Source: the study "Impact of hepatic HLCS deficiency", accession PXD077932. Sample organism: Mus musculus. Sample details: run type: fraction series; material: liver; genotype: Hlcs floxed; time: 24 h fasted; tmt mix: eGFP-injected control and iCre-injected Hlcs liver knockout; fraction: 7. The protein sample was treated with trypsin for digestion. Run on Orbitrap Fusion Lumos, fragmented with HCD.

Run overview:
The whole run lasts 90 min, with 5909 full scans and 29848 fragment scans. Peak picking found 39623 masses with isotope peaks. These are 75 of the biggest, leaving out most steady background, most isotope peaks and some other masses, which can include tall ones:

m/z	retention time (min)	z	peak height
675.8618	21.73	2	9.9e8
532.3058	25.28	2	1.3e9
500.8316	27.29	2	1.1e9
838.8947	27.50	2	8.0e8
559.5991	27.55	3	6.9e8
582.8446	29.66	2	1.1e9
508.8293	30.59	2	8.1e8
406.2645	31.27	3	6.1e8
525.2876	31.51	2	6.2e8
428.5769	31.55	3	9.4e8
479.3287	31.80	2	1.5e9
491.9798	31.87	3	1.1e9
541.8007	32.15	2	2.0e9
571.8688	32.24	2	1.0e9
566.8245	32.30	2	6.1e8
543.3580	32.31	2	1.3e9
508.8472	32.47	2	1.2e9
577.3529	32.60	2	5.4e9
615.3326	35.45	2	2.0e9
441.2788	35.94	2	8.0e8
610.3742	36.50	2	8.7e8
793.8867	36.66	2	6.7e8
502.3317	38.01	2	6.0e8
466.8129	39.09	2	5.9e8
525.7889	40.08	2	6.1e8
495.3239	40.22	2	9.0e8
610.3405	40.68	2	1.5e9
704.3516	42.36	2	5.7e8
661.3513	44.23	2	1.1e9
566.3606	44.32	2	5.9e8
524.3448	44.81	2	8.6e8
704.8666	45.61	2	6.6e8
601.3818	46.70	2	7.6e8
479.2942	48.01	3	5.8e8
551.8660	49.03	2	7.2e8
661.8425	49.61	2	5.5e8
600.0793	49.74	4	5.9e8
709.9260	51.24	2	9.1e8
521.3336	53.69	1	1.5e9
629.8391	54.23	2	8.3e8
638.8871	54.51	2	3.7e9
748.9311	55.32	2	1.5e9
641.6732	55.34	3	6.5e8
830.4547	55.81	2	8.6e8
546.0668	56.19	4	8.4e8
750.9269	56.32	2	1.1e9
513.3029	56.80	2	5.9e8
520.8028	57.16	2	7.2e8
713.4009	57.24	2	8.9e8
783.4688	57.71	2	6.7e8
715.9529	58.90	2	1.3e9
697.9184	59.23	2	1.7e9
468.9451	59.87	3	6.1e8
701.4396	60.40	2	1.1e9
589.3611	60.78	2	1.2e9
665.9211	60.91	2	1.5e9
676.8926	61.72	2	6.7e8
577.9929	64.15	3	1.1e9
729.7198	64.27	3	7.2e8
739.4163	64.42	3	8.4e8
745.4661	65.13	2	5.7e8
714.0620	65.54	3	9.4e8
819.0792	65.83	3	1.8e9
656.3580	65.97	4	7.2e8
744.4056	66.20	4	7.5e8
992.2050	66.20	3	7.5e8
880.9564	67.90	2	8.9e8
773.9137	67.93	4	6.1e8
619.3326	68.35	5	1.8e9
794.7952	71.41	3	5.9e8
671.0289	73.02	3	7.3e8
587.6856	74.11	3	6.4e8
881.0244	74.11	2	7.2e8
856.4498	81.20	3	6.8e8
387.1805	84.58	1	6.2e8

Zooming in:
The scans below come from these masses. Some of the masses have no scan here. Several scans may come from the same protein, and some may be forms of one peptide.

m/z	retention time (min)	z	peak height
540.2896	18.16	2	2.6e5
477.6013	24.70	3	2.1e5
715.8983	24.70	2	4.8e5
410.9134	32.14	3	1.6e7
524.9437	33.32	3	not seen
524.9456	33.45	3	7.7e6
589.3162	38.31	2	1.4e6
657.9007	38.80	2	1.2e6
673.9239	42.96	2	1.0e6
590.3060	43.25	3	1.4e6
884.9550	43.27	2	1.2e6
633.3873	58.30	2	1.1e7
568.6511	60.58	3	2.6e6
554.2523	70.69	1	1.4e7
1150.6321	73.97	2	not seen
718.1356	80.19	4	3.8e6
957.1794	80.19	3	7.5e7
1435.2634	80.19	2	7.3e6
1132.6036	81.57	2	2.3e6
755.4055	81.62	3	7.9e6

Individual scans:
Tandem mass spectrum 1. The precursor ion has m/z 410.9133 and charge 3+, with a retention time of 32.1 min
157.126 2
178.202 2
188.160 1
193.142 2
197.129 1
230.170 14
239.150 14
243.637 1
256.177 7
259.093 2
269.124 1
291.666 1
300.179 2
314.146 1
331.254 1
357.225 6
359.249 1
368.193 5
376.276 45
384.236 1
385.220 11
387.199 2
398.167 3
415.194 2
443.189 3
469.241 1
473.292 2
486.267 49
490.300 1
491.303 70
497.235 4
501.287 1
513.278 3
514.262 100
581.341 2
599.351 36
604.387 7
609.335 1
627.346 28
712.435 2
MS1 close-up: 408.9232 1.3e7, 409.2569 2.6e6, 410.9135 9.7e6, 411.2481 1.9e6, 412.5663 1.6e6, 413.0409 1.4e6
Explained peaks: y(1) +K(tmt) at 376.276 | y(2) +D at 491.303 | y(3) +I at 604.387 | b(2) +VR at 256.177 | b(3) +E at 385.220 | b(4) +E at 514.262 | b(5) +L at 627.346 | y(1)-NH3 at 359.249 | y(2)-H2O at 473.292 | b(2)-NH3 at 239.150 | b(3)-NH3 at 368.193 | b(4)-NH3 at 497.235 | b(5)-H2O at 609.335 | a(3) at 357.225 | a(4) at 486.267 | a(5) at 599.351 | EE internal at 259.093 | REE internal at 415.194 | cleaved tag at 230.170
Candidate: VREELIDK(tmt) - secure, 99%

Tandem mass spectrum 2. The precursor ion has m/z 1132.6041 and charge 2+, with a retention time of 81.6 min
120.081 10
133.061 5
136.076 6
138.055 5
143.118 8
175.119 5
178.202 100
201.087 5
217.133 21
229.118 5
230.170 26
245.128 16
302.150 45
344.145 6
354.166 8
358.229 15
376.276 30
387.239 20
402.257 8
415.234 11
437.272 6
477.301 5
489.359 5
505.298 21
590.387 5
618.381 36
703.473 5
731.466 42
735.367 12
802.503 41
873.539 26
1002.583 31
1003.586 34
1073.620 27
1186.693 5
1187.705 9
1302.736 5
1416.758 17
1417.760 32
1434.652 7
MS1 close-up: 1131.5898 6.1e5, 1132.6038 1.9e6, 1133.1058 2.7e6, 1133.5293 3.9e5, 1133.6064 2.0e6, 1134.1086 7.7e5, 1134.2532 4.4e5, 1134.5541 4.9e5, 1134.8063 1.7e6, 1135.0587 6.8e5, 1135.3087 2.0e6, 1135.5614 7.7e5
Explained peaks: y(1) +N at 133.061 | y(7) at 735.367 | b(1) +(tmt)-Q at 358.229 | b(2) +F at 505.298 | b(3) +L at 618.381 | b(4) +L at 731.466 | b(5) +A at 802.503 | b(6) +A at 873.539 | b(7) +E at 1002.583 | b(8) +A at 1073.620 | b(11) +IDD at 1416.758 | a(2) at 477.301 | a(3) at 590.387 | a(4) at 703.473 | AE internal at 201.087 | PF-CO internal at 217.133 | ID internal at 229.118 | PF internal at 245.128 | PFG internal at 302.150 | IDD internal at 344.145 | IPFG internal at 415.234 | F immonium at 120.081 | cleaved tag at 230.170 | b(7) isotope at 1003.586
Candidate: (tmt)-QFLLAAEAIDDIPFGITSN - secure, 99%

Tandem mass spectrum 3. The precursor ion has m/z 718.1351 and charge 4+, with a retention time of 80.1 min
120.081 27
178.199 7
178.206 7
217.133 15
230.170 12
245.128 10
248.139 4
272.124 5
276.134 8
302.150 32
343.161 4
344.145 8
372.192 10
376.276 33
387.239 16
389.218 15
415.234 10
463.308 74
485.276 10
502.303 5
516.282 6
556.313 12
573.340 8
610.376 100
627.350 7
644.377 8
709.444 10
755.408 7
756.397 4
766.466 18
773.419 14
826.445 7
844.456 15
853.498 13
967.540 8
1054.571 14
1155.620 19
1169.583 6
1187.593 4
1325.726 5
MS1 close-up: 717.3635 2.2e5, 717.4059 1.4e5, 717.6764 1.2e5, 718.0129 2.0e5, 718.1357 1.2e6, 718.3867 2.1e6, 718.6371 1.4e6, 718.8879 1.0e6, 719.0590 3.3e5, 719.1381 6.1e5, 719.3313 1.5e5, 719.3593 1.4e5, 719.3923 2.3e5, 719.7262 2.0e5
Explained peaks: y(1) +K(tmt) at 376.276 | y(2) +S at 463.308 | y(3) +F at 610.376 | y(4) +V at 709.444 | y(5) +G at 766.466 | y(6) +S at 853.498 | y(7) +N at 967.540 | y(8) +S at 1054.571 | y(9) +T at 1155.620 | y(11) +GI at 1325.726 | b(2) +QF at 276.134 | b(3) +L at 389.218 | b(4) +L at 502.303 | b(5) +A at 573.340 | b(6) +A at 644.377 | b(7) +E at 773.419 | b(8) +A at 844.456 | b(11) +IDD at 1187.593 | b(3)-NH3 at 372.192 | b(4)-NH3 at 485.276 | b(5)-NH3 at 556.313 | b(6)-NH3 at 627.350 | b(7)-H2O at 755.408 | b(7)-NH3 at 756.397 | b(8)-H2O at 826.445 | b(11)-H2O at 1169.583 | a(2) at 248.139 | PF-CO internal at 217.133 | PF internal at 245.128 | AAE internal at 272.124 | PFG internal at 302.150 | AAEA internal at 343.161 | IDD internal at 344.145 | IPFG internal at 415.234 | PFGIT internal at 516.282 | F immonium at 120.081 | cleaved tag at 230.170
Candidate: QFLLAAEAIDDIPFGITSNSGVFSK(tmt) - secure, 99%

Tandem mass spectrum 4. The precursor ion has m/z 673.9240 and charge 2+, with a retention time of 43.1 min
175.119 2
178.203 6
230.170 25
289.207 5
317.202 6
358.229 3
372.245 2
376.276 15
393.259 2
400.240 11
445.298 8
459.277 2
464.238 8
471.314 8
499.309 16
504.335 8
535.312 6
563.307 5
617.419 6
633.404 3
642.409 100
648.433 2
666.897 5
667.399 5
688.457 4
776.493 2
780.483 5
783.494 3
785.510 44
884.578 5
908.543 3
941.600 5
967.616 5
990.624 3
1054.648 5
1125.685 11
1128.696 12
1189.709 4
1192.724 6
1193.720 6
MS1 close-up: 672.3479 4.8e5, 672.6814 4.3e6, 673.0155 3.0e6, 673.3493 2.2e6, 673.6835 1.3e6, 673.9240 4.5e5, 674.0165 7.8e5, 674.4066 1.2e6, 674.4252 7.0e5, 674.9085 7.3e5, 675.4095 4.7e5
Explained peaks: y(1) +K(tmt) at 376.276 | b(1) +(tmt)-Q at 358.229 | b(2) +T at 459.277 | cleaved tag at 230.170
Candidate: (tmt)-QTLQSAIK(tmt) - probable, 90%

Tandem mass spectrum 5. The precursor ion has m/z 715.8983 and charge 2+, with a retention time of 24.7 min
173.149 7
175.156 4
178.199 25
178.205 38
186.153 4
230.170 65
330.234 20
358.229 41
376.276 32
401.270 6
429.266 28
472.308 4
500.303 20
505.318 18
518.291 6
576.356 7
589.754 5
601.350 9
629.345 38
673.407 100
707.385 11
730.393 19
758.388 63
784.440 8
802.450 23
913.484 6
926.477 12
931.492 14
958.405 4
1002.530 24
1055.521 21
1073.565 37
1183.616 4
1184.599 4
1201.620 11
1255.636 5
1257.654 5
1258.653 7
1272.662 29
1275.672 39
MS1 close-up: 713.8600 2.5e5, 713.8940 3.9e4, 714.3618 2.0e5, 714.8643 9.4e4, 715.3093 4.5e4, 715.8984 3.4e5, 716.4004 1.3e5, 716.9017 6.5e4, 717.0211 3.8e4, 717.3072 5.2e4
Explained peaks: y(1) +K(tmt) at 376.276 | y(2) +E at 505.318 | y(3) +A at 576.356 | y(4) +P at 673.407 | y(5) +E at 802.450 | y(6) +E at 931.492 | y(7) +A at 1002.530 | y(8) +A at 1073.565 | b(1) +(tmt)-Q at 358.229 | b(2) +A at 429.266 | b(3) +A at 500.303 | b(4) +E at 629.345 | b(5) +E at 758.388 | b(7) +PA at 926.477 | b(8) +E at 1055.521 | y(5)-H2O at 784.440 | y(6)-H2O at 913.484 | a(1) at 330.234 | a(2) at 401.270 | a(3) at 472.308 | a(4) at 601.350 | a(5) at 730.393 | p-NH3(2+) at 707.385 | cleaved tag at 230.170
Candidate: (tmt)-QAAEEPAEK(tmt) - secure, 99%

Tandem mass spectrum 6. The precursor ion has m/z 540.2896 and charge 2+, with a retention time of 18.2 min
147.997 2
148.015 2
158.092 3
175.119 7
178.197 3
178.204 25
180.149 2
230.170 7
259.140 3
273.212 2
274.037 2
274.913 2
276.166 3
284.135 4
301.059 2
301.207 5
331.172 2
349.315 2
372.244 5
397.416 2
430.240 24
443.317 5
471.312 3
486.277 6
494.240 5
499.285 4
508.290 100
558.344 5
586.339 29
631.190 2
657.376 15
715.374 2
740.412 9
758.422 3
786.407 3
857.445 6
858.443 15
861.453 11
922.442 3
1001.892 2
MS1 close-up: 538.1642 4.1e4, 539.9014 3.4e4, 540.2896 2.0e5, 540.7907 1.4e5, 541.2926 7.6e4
Explained peaks: y(1) +R at 175.119 | y(2) +T at 276.166 | y(4) +AM(ox) at 494.240 | b(1) +(tmt)-A at 301.207 | b(2) +A at 372.244 | b(3) +V at 471.312 | b(4) +D at 586.339 | b(5) +A at 657.376 | y(1)-NH3 at 158.092 | y(2)-NH3 at 259.140 | y(4)-CH4SO at 430.240 | y(7)-CH4SO at 715.374 | b(6)-CH4SO at 740.412 | b(6)-H2O at 786.407 | a(1) at 273.212 | a(3) at 443.317 | a(4) at 558.344 | p-CH4SO(2+) at 508.290 | cleaved tag at 230.170
Candidate: (tmt)-AAVDAM(ox)TR - secure, 99%

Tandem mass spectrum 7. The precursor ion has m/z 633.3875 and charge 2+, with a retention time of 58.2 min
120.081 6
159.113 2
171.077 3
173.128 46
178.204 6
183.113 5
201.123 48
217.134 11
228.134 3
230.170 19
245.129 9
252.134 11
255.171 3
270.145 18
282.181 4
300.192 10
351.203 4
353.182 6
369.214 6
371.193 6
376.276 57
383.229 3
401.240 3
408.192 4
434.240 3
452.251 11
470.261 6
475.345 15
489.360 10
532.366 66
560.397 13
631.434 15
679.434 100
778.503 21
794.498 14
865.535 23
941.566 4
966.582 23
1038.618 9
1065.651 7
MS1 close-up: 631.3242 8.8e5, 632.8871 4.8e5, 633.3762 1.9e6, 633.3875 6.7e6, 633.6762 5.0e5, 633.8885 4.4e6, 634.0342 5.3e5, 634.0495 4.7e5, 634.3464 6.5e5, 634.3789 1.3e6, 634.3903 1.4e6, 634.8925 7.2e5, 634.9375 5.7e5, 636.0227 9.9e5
Explained peaks: y(1) +K(tmt) at 376.276 | y(2) +V at 475.345 | y(3) +G at 532.366 | y(4) +F at 679.434 | y(5) +V at 778.503 | y(6) +S at 865.535 | y(7) +T at 966.582 | y(8) +V at 1065.651 | b(2) +TV at 201.123 | b(3) +V at 300.192 | b(4) +T at 401.240 | b(2)-H2O at 183.113 | b(3)-H2O at 282.181 | b(4)-H2O at 383.229 | b(5)-H2O at 470.261 | a(2) at 173.128 | F immonium at 120.081 | cleaved tag at 230.170
Candidate: TVVTSVFGVK(tmt) - secure, 99%

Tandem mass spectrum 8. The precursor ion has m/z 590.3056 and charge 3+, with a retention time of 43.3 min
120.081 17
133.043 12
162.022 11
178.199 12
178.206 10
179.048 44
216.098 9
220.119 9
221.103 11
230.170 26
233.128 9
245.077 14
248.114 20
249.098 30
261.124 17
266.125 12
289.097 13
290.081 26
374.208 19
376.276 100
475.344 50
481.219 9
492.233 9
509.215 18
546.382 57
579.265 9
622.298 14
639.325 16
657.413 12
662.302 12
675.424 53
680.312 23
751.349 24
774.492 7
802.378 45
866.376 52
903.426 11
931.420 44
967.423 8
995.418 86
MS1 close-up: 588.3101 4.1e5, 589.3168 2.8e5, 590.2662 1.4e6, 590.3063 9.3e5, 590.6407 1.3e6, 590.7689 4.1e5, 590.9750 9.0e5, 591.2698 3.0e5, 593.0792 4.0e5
Explained peaks: y(1) +K(tmt) at 376.276 | y(2) +V at 475.344 | y(3) +A at 546.382 | y(4) +E at 675.424 | y(5) +V at 774.492 | b(2) +(tmt)-M(ox)D at 492.233 | b(3) +S at 579.265 | b(4) +T at 680.312 | b(5) +A at 751.349 | b(6) +N(deam) at 866.376 | b(7) +E at 995.418 | y(4)-H2O at 657.413 | b(4)-H2O at 662.302 | b(6)-CH4SO at 802.378 | b(7)-CH4SO at 931.420 | a(7) at 967.423 | N(deam)E internal at 245.077 | cleaved tag at 230.170
Candidate: (tmt)-M(ox)DSTAN(deam)EVEAVK(tmt) - secure, 99%

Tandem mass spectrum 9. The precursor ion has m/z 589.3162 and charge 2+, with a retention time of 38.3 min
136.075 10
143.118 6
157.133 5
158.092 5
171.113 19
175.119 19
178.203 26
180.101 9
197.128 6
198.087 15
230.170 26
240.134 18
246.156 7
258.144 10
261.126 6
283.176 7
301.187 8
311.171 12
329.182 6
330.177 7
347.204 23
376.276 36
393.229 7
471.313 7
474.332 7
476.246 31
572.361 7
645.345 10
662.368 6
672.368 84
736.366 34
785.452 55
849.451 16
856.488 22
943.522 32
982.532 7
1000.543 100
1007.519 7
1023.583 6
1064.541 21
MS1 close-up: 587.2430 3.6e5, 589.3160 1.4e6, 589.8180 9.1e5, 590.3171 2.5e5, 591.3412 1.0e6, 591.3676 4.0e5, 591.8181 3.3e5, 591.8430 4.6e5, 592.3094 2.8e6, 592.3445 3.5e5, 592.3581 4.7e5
Explained peaks: y(1) +R at 175.119 | y(2) +A at 246.156 | y(3) +T at 347.204 | y(4) +E at 476.246 | y(6) +M(ox)I at 736.366 | y(7) +L at 849.451 | y(9) +SA at 1007.519 | y(10) +G at 1064.541 | b(2) +IG at 171.113 | b(3) +S at 258.144 | b(4) +A at 329.182 | y(1)-NH3 at 158.092 | y(3)-NH3 at 330.177 | y(6)-CH4SO at 672.368 | y(7)-CH4SO at 785.452 | y(8)-CH4SO at 856.488 | y(9)-CH4SO at 943.522 | y(10)-CH4SO at 1000.543 | b(3)-H2O at 240.134 | b(4)-H2O at 311.171 | a(2) at 143.118 | a(4) at 301.187
Candidate: IGSALM(ox)IETAR - secure, 99%

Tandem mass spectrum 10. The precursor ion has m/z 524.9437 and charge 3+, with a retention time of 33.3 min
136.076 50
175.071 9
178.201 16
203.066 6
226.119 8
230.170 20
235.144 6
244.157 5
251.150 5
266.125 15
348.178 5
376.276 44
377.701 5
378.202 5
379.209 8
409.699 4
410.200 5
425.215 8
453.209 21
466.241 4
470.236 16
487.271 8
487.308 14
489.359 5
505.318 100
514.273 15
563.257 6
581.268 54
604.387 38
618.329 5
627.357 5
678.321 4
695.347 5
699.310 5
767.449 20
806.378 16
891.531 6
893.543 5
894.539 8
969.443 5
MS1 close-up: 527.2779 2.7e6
Explained peaks: y(1) +K(tmt) at 376.276 | y(2) +E at 505.318 | y(3) +V at 604.387 | y(4) +Y at 767.449 | b(2) +DS at 203.066 | b(4) +LH at 453.209 | b(5) +Q at 581.268 | b(6) +P at 678.321 | b(7) +Q at 806.378 | b(8) +Y at 969.443 | y(2)-H2O at 487.308 | y(2)-H2O(2+) at 244.157 | b(5)-H2O at 563.257 | a(2) at 175.071 | a(4) at 425.215 | QP internal at 226.119 | LH internal at 251.150 | HQ internal at 266.125 | LHQ internal at 379.209 | SLHQ internal at 466.241 | Y immonium at 136.076 | cleaved tag at 230.170
Candidate: DSLHQPQYVEK(tmt) - secure, 99%

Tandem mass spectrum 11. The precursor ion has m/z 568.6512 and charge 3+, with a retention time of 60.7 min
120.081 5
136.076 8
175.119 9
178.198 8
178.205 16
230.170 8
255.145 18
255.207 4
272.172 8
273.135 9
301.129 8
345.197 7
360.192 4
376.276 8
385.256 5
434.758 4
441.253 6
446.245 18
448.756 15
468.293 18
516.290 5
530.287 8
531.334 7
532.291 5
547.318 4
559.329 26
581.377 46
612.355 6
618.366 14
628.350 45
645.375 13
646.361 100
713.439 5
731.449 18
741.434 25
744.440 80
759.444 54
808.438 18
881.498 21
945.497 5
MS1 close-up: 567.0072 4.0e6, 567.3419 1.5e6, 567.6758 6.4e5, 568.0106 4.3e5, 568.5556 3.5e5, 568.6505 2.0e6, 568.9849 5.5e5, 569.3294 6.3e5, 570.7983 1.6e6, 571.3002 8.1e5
Explained peaks: y(1) +R at 175.119 | y(2) +P at 272.172 | y(3) +L at 385.256 | y(4) +M(ox) at 532.291 | y(5) +L at 645.375 | y(6) +Y at 808.438 | y(7) +H at 945.497 | b(1) +(tmt)-D at 345.197 | b(2) +T at 446.245 | b(3) +L at 559.329 | b(4) +S at 646.361 | b(5) +I at 759.444 | b(6)(2+) +H at 448.756 | b(7)(2+) +Y at 530.287 | y(2)-NH3 at 255.145 | y(4)-CH4SO at 468.293 | y(5)-CH4SO at 581.377 | y(6)-CH4SO at 744.440 | y(7)-CH4SO at 881.498 | b(4)-H2O at 628.350 | b(5)-H2O at 741.434 | a(3) at 531.334 | a(4) at 618.366 | a(5) at 731.449 | p-CH4SO(3+) at 547.318 | HY-CO internal at 273.135 | HY internal at 301.129 | Y immonium at 136.076 | cleaved tag at 230.170
Candidate: (tmt)-DTLSIHYLM(ox)LPR - secure, 99%

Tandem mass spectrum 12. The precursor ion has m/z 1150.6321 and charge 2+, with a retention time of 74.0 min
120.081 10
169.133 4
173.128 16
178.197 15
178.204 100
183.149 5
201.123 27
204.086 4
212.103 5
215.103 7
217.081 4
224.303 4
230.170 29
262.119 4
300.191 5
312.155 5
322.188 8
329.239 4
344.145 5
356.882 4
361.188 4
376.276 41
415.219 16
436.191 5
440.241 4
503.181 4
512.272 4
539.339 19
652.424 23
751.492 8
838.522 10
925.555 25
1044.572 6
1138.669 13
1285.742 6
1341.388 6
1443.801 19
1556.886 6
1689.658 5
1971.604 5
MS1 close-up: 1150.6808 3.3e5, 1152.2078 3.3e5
Explained peaks: y(1) +K(tmt) at 376.276 | y(2) +Y at 539.339 | y(3) +L at 652.424 | y(4) +V at 751.492 | y(5) +S at 838.522 | y(6) +S at 925.555 | y(8) +NV at 1138.669 | y(9) +F at 1285.742 | y(11) +GT at 1443.801 | y(12) +I at 1556.886 | b(2) +TV at 201.123 | b(3) +V at 300.191 | b(4) +D at 415.219 | a(2) at 173.128 | VD internal at 215.103 | DT internal at 217.081 | FN internal at 262.119 | DID internal at 344.145 | FNV internal at 361.188 | F immonium at 120.081 | cleaved tag at 230.170
Candidate: TVVDIDTIGTFNVSSVLYK(tmt) - secure, 99%

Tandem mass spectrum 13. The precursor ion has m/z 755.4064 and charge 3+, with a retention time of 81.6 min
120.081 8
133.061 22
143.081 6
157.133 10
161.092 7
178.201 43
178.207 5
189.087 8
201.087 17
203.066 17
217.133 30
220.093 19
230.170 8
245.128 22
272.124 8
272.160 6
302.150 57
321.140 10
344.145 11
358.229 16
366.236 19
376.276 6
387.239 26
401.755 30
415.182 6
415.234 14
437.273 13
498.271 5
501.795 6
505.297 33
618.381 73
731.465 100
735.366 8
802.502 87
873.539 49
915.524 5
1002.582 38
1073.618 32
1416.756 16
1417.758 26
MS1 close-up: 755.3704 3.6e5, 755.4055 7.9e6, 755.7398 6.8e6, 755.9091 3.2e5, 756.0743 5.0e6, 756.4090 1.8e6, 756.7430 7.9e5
The same neutral mass as scan 2, in a different charge state and at about the same time. Recurring here: that scan's b(4), b(5), b(6), b(7), b(8), b(11), y(1) and y(7).
Explained peaks: y(1) +N at 133.061 | y(2) +S at 220.093 | y(3) +T at 321.140 | y(7) at 735.366 | b(1) +(tmt)-Q at 358.229 | b(2) +F at 505.297 | b(3) +L at 618.381 | b(4) +L at 731.465 | b(5) +A at 802.502 | b(6) +A at 873.539 | b(7) +E at 1002.582 | b(8) +A at 1073.618 | b(11) +IDD at 1416.756 | y(2)-NH3 at 203.066 | AA internal at 143.081 | TS-CO internal at 161.092 | TS internal at 189.087 | AE internal at 201.087 | PF-CO internal at 217.133 | PF internal at 245.128 | AAE internal at 272.124 | GIT internal at 272.160 | PFG internal at 302.150 | IDD internal at 344.145 | AIDD internal at 415.182 | IPFG internal at 415.234 | F immonium at 120.081 | cleaved tag at 230.170 | b(11) isotope at 1417.758
Candidate: (tmt)-QFLLAAEAIDDIPFGITSN - secure, 99%

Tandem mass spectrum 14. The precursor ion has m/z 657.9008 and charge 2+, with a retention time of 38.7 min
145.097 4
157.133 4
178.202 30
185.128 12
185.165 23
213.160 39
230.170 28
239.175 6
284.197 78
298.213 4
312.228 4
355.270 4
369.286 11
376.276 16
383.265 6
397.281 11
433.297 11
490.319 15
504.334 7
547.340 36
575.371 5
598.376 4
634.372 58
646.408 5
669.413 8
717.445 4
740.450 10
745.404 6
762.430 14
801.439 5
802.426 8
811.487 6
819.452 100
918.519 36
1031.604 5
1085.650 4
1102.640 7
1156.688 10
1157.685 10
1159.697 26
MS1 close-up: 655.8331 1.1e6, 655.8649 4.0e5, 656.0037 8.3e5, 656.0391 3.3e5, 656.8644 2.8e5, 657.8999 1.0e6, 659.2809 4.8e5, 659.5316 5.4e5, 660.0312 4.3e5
Explained peaks: y(1) +K(tmt) at 376.276 | y(2) +G at 433.297 | y(3) +G at 490.319 | y(4) +G at 547.340 | y(5) +S at 634.372 | y(6) +Q at 762.430 | y(7) +G at 819.452 | y(8) +V at 918.519 | y(9) +L at 1031.604 | y(10) +A at 1102.640 | b(2) +IV at 213.160 | b(3) +A at 284.197 | b(4) +L at 397.281 | y(6)-NH3 at 745.404 | y(7)-H2O at 801.439 | y(7)-NH3 at 802.426 | a(2) at 185.165 | a(4) at 369.286 | AL-CO internal at 157.133 | AL internal at 185.128 | VALV internal at 383.265 | cleaved tag at 230.170
Candidate: IVALVGQSGGGK(tmt) - secure, 99%

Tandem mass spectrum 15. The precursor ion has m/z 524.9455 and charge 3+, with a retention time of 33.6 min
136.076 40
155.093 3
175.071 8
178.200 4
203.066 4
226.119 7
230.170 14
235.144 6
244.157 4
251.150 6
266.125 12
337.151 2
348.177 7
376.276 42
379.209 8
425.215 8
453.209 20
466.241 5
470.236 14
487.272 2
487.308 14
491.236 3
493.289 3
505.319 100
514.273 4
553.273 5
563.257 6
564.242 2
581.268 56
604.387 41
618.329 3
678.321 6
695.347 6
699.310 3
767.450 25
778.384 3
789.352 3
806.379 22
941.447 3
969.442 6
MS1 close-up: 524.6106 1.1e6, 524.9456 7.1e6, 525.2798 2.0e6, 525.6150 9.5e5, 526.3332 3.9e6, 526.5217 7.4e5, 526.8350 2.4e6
Same precursor as scan 10 and at about the same time. Shared peaks include that scan's b(5), b(6), b(7), b(8), y(1), y(2), y(3) and y(4).
Explained peaks: y(1) +K(tmt) at 376.276 | y(2) +E at 505.319 | y(3) +V at 604.387 | y(4) +Y at 767.450 | b(2) +DS at 203.066 | b(4) +LH at 453.209 | b(5) +Q at 581.268 | b(6) +P at 678.321 | b(7) +Q at 806.379 | b(8) +Y at 969.442 | y(2)-H2O at 487.308 | y(2)-H2O(2+) at 244.157 | b(5)-H2O at 563.257 | b(5)-NH3 at 564.242 | b(7)-NH3 at 789.352 | a(2) at 175.071 | a(4) at 425.215 | a(5) at 553.273 | a(7) at 778.384 | a(8) at 941.447 | QP internal at 226.119 | LH internal at 251.150 | HQ internal at 266.125 | LHQ internal at 379.209 | SLHQ internal at 466.241 | HQPQ internal at 491.236 | Y immonium at 136.076 | cleaved tag at 230.170
Candidate: DSLHQPQYVEK(tmt) - secure, 99%

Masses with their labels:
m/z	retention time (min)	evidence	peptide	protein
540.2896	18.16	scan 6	(tmt)-AAVDAM(ox)TR	Decr2
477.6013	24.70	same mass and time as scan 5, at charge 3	(tmt)-QAAEEPAEK(tmt)	Psma1
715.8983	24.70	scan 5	(tmt)-QAAEEPAEK(tmt)	Psma1
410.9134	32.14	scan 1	VREELIDK(tmt)	Iars1
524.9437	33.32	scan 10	DSLHQPQYVEK(tmt)	Usp9x (or a close relative)
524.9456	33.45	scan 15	DSLHQPQYVEK(tmt)	Usp9x (or a close relative)
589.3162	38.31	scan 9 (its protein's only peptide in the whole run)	IGSALM(ox)IETAR	Pnpla8 (rests on one peptide)
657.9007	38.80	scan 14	IVALVGQSGGGK(tmt)	Abcb8
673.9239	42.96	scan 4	(tmt)-QTLQSAIK(tmt)	Ppp3ca (or a close relative)
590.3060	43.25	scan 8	(tmt)-M(ox)DSTAN(deam)EVEAVK(tmt)	P4hb
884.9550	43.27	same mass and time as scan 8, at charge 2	(tmt)-M(ox)DSTAN(deam)EVEAVK(tmt)	P4hb
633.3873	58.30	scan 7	TVVTSVFGVK(tmt)	Iars1
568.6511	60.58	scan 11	(tmt)-DTLSIHYLM(ox)LPR	Iars1
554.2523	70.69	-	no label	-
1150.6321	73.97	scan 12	TVVDIDTIGTFNVSSVLYK(tmt)	Decr2
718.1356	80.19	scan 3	QFLLAAEAIDDIPFGITSNSGVFSK(tmt)	P4hb
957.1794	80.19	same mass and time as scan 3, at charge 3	QFLLAAEAIDDIPFGITSNSGVFSK(tmt)	P4hb
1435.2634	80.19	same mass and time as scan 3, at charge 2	QFLLAAEAIDDIPFGITSNSGVFSK(tmt)	P4hb
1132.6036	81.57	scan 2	(tmt)-QFLLAAEAIDDIPFGITSN	P4hb
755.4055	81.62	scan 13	(tmt)-QFLLAAEAIDDIPFGITSN	P4hb

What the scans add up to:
- Scans 1, 7 and 11: 3 peptides of Isoleucine--tRNA ligase, cytoplasmic (Iars1, Q8BU30). These scans cover residues 797-816 and 1116-1125 of its 1262 residues.
- Scans 2, 3, 8 and 13: 3 peptides of Protein disulfide-isomerase (P4hb, P09103). These scans cover residues 173-197 and 427-438 of its 509 residues.
- Scans 6 and 12: 2 peptides of Peroxisomal 2,4-dienoyl-CoA reductase [(3E)-enoyl-CoA-producing] (Decr2, Q9WV68). These scans cover residues 132-150 and 183-190 of its 292 residues.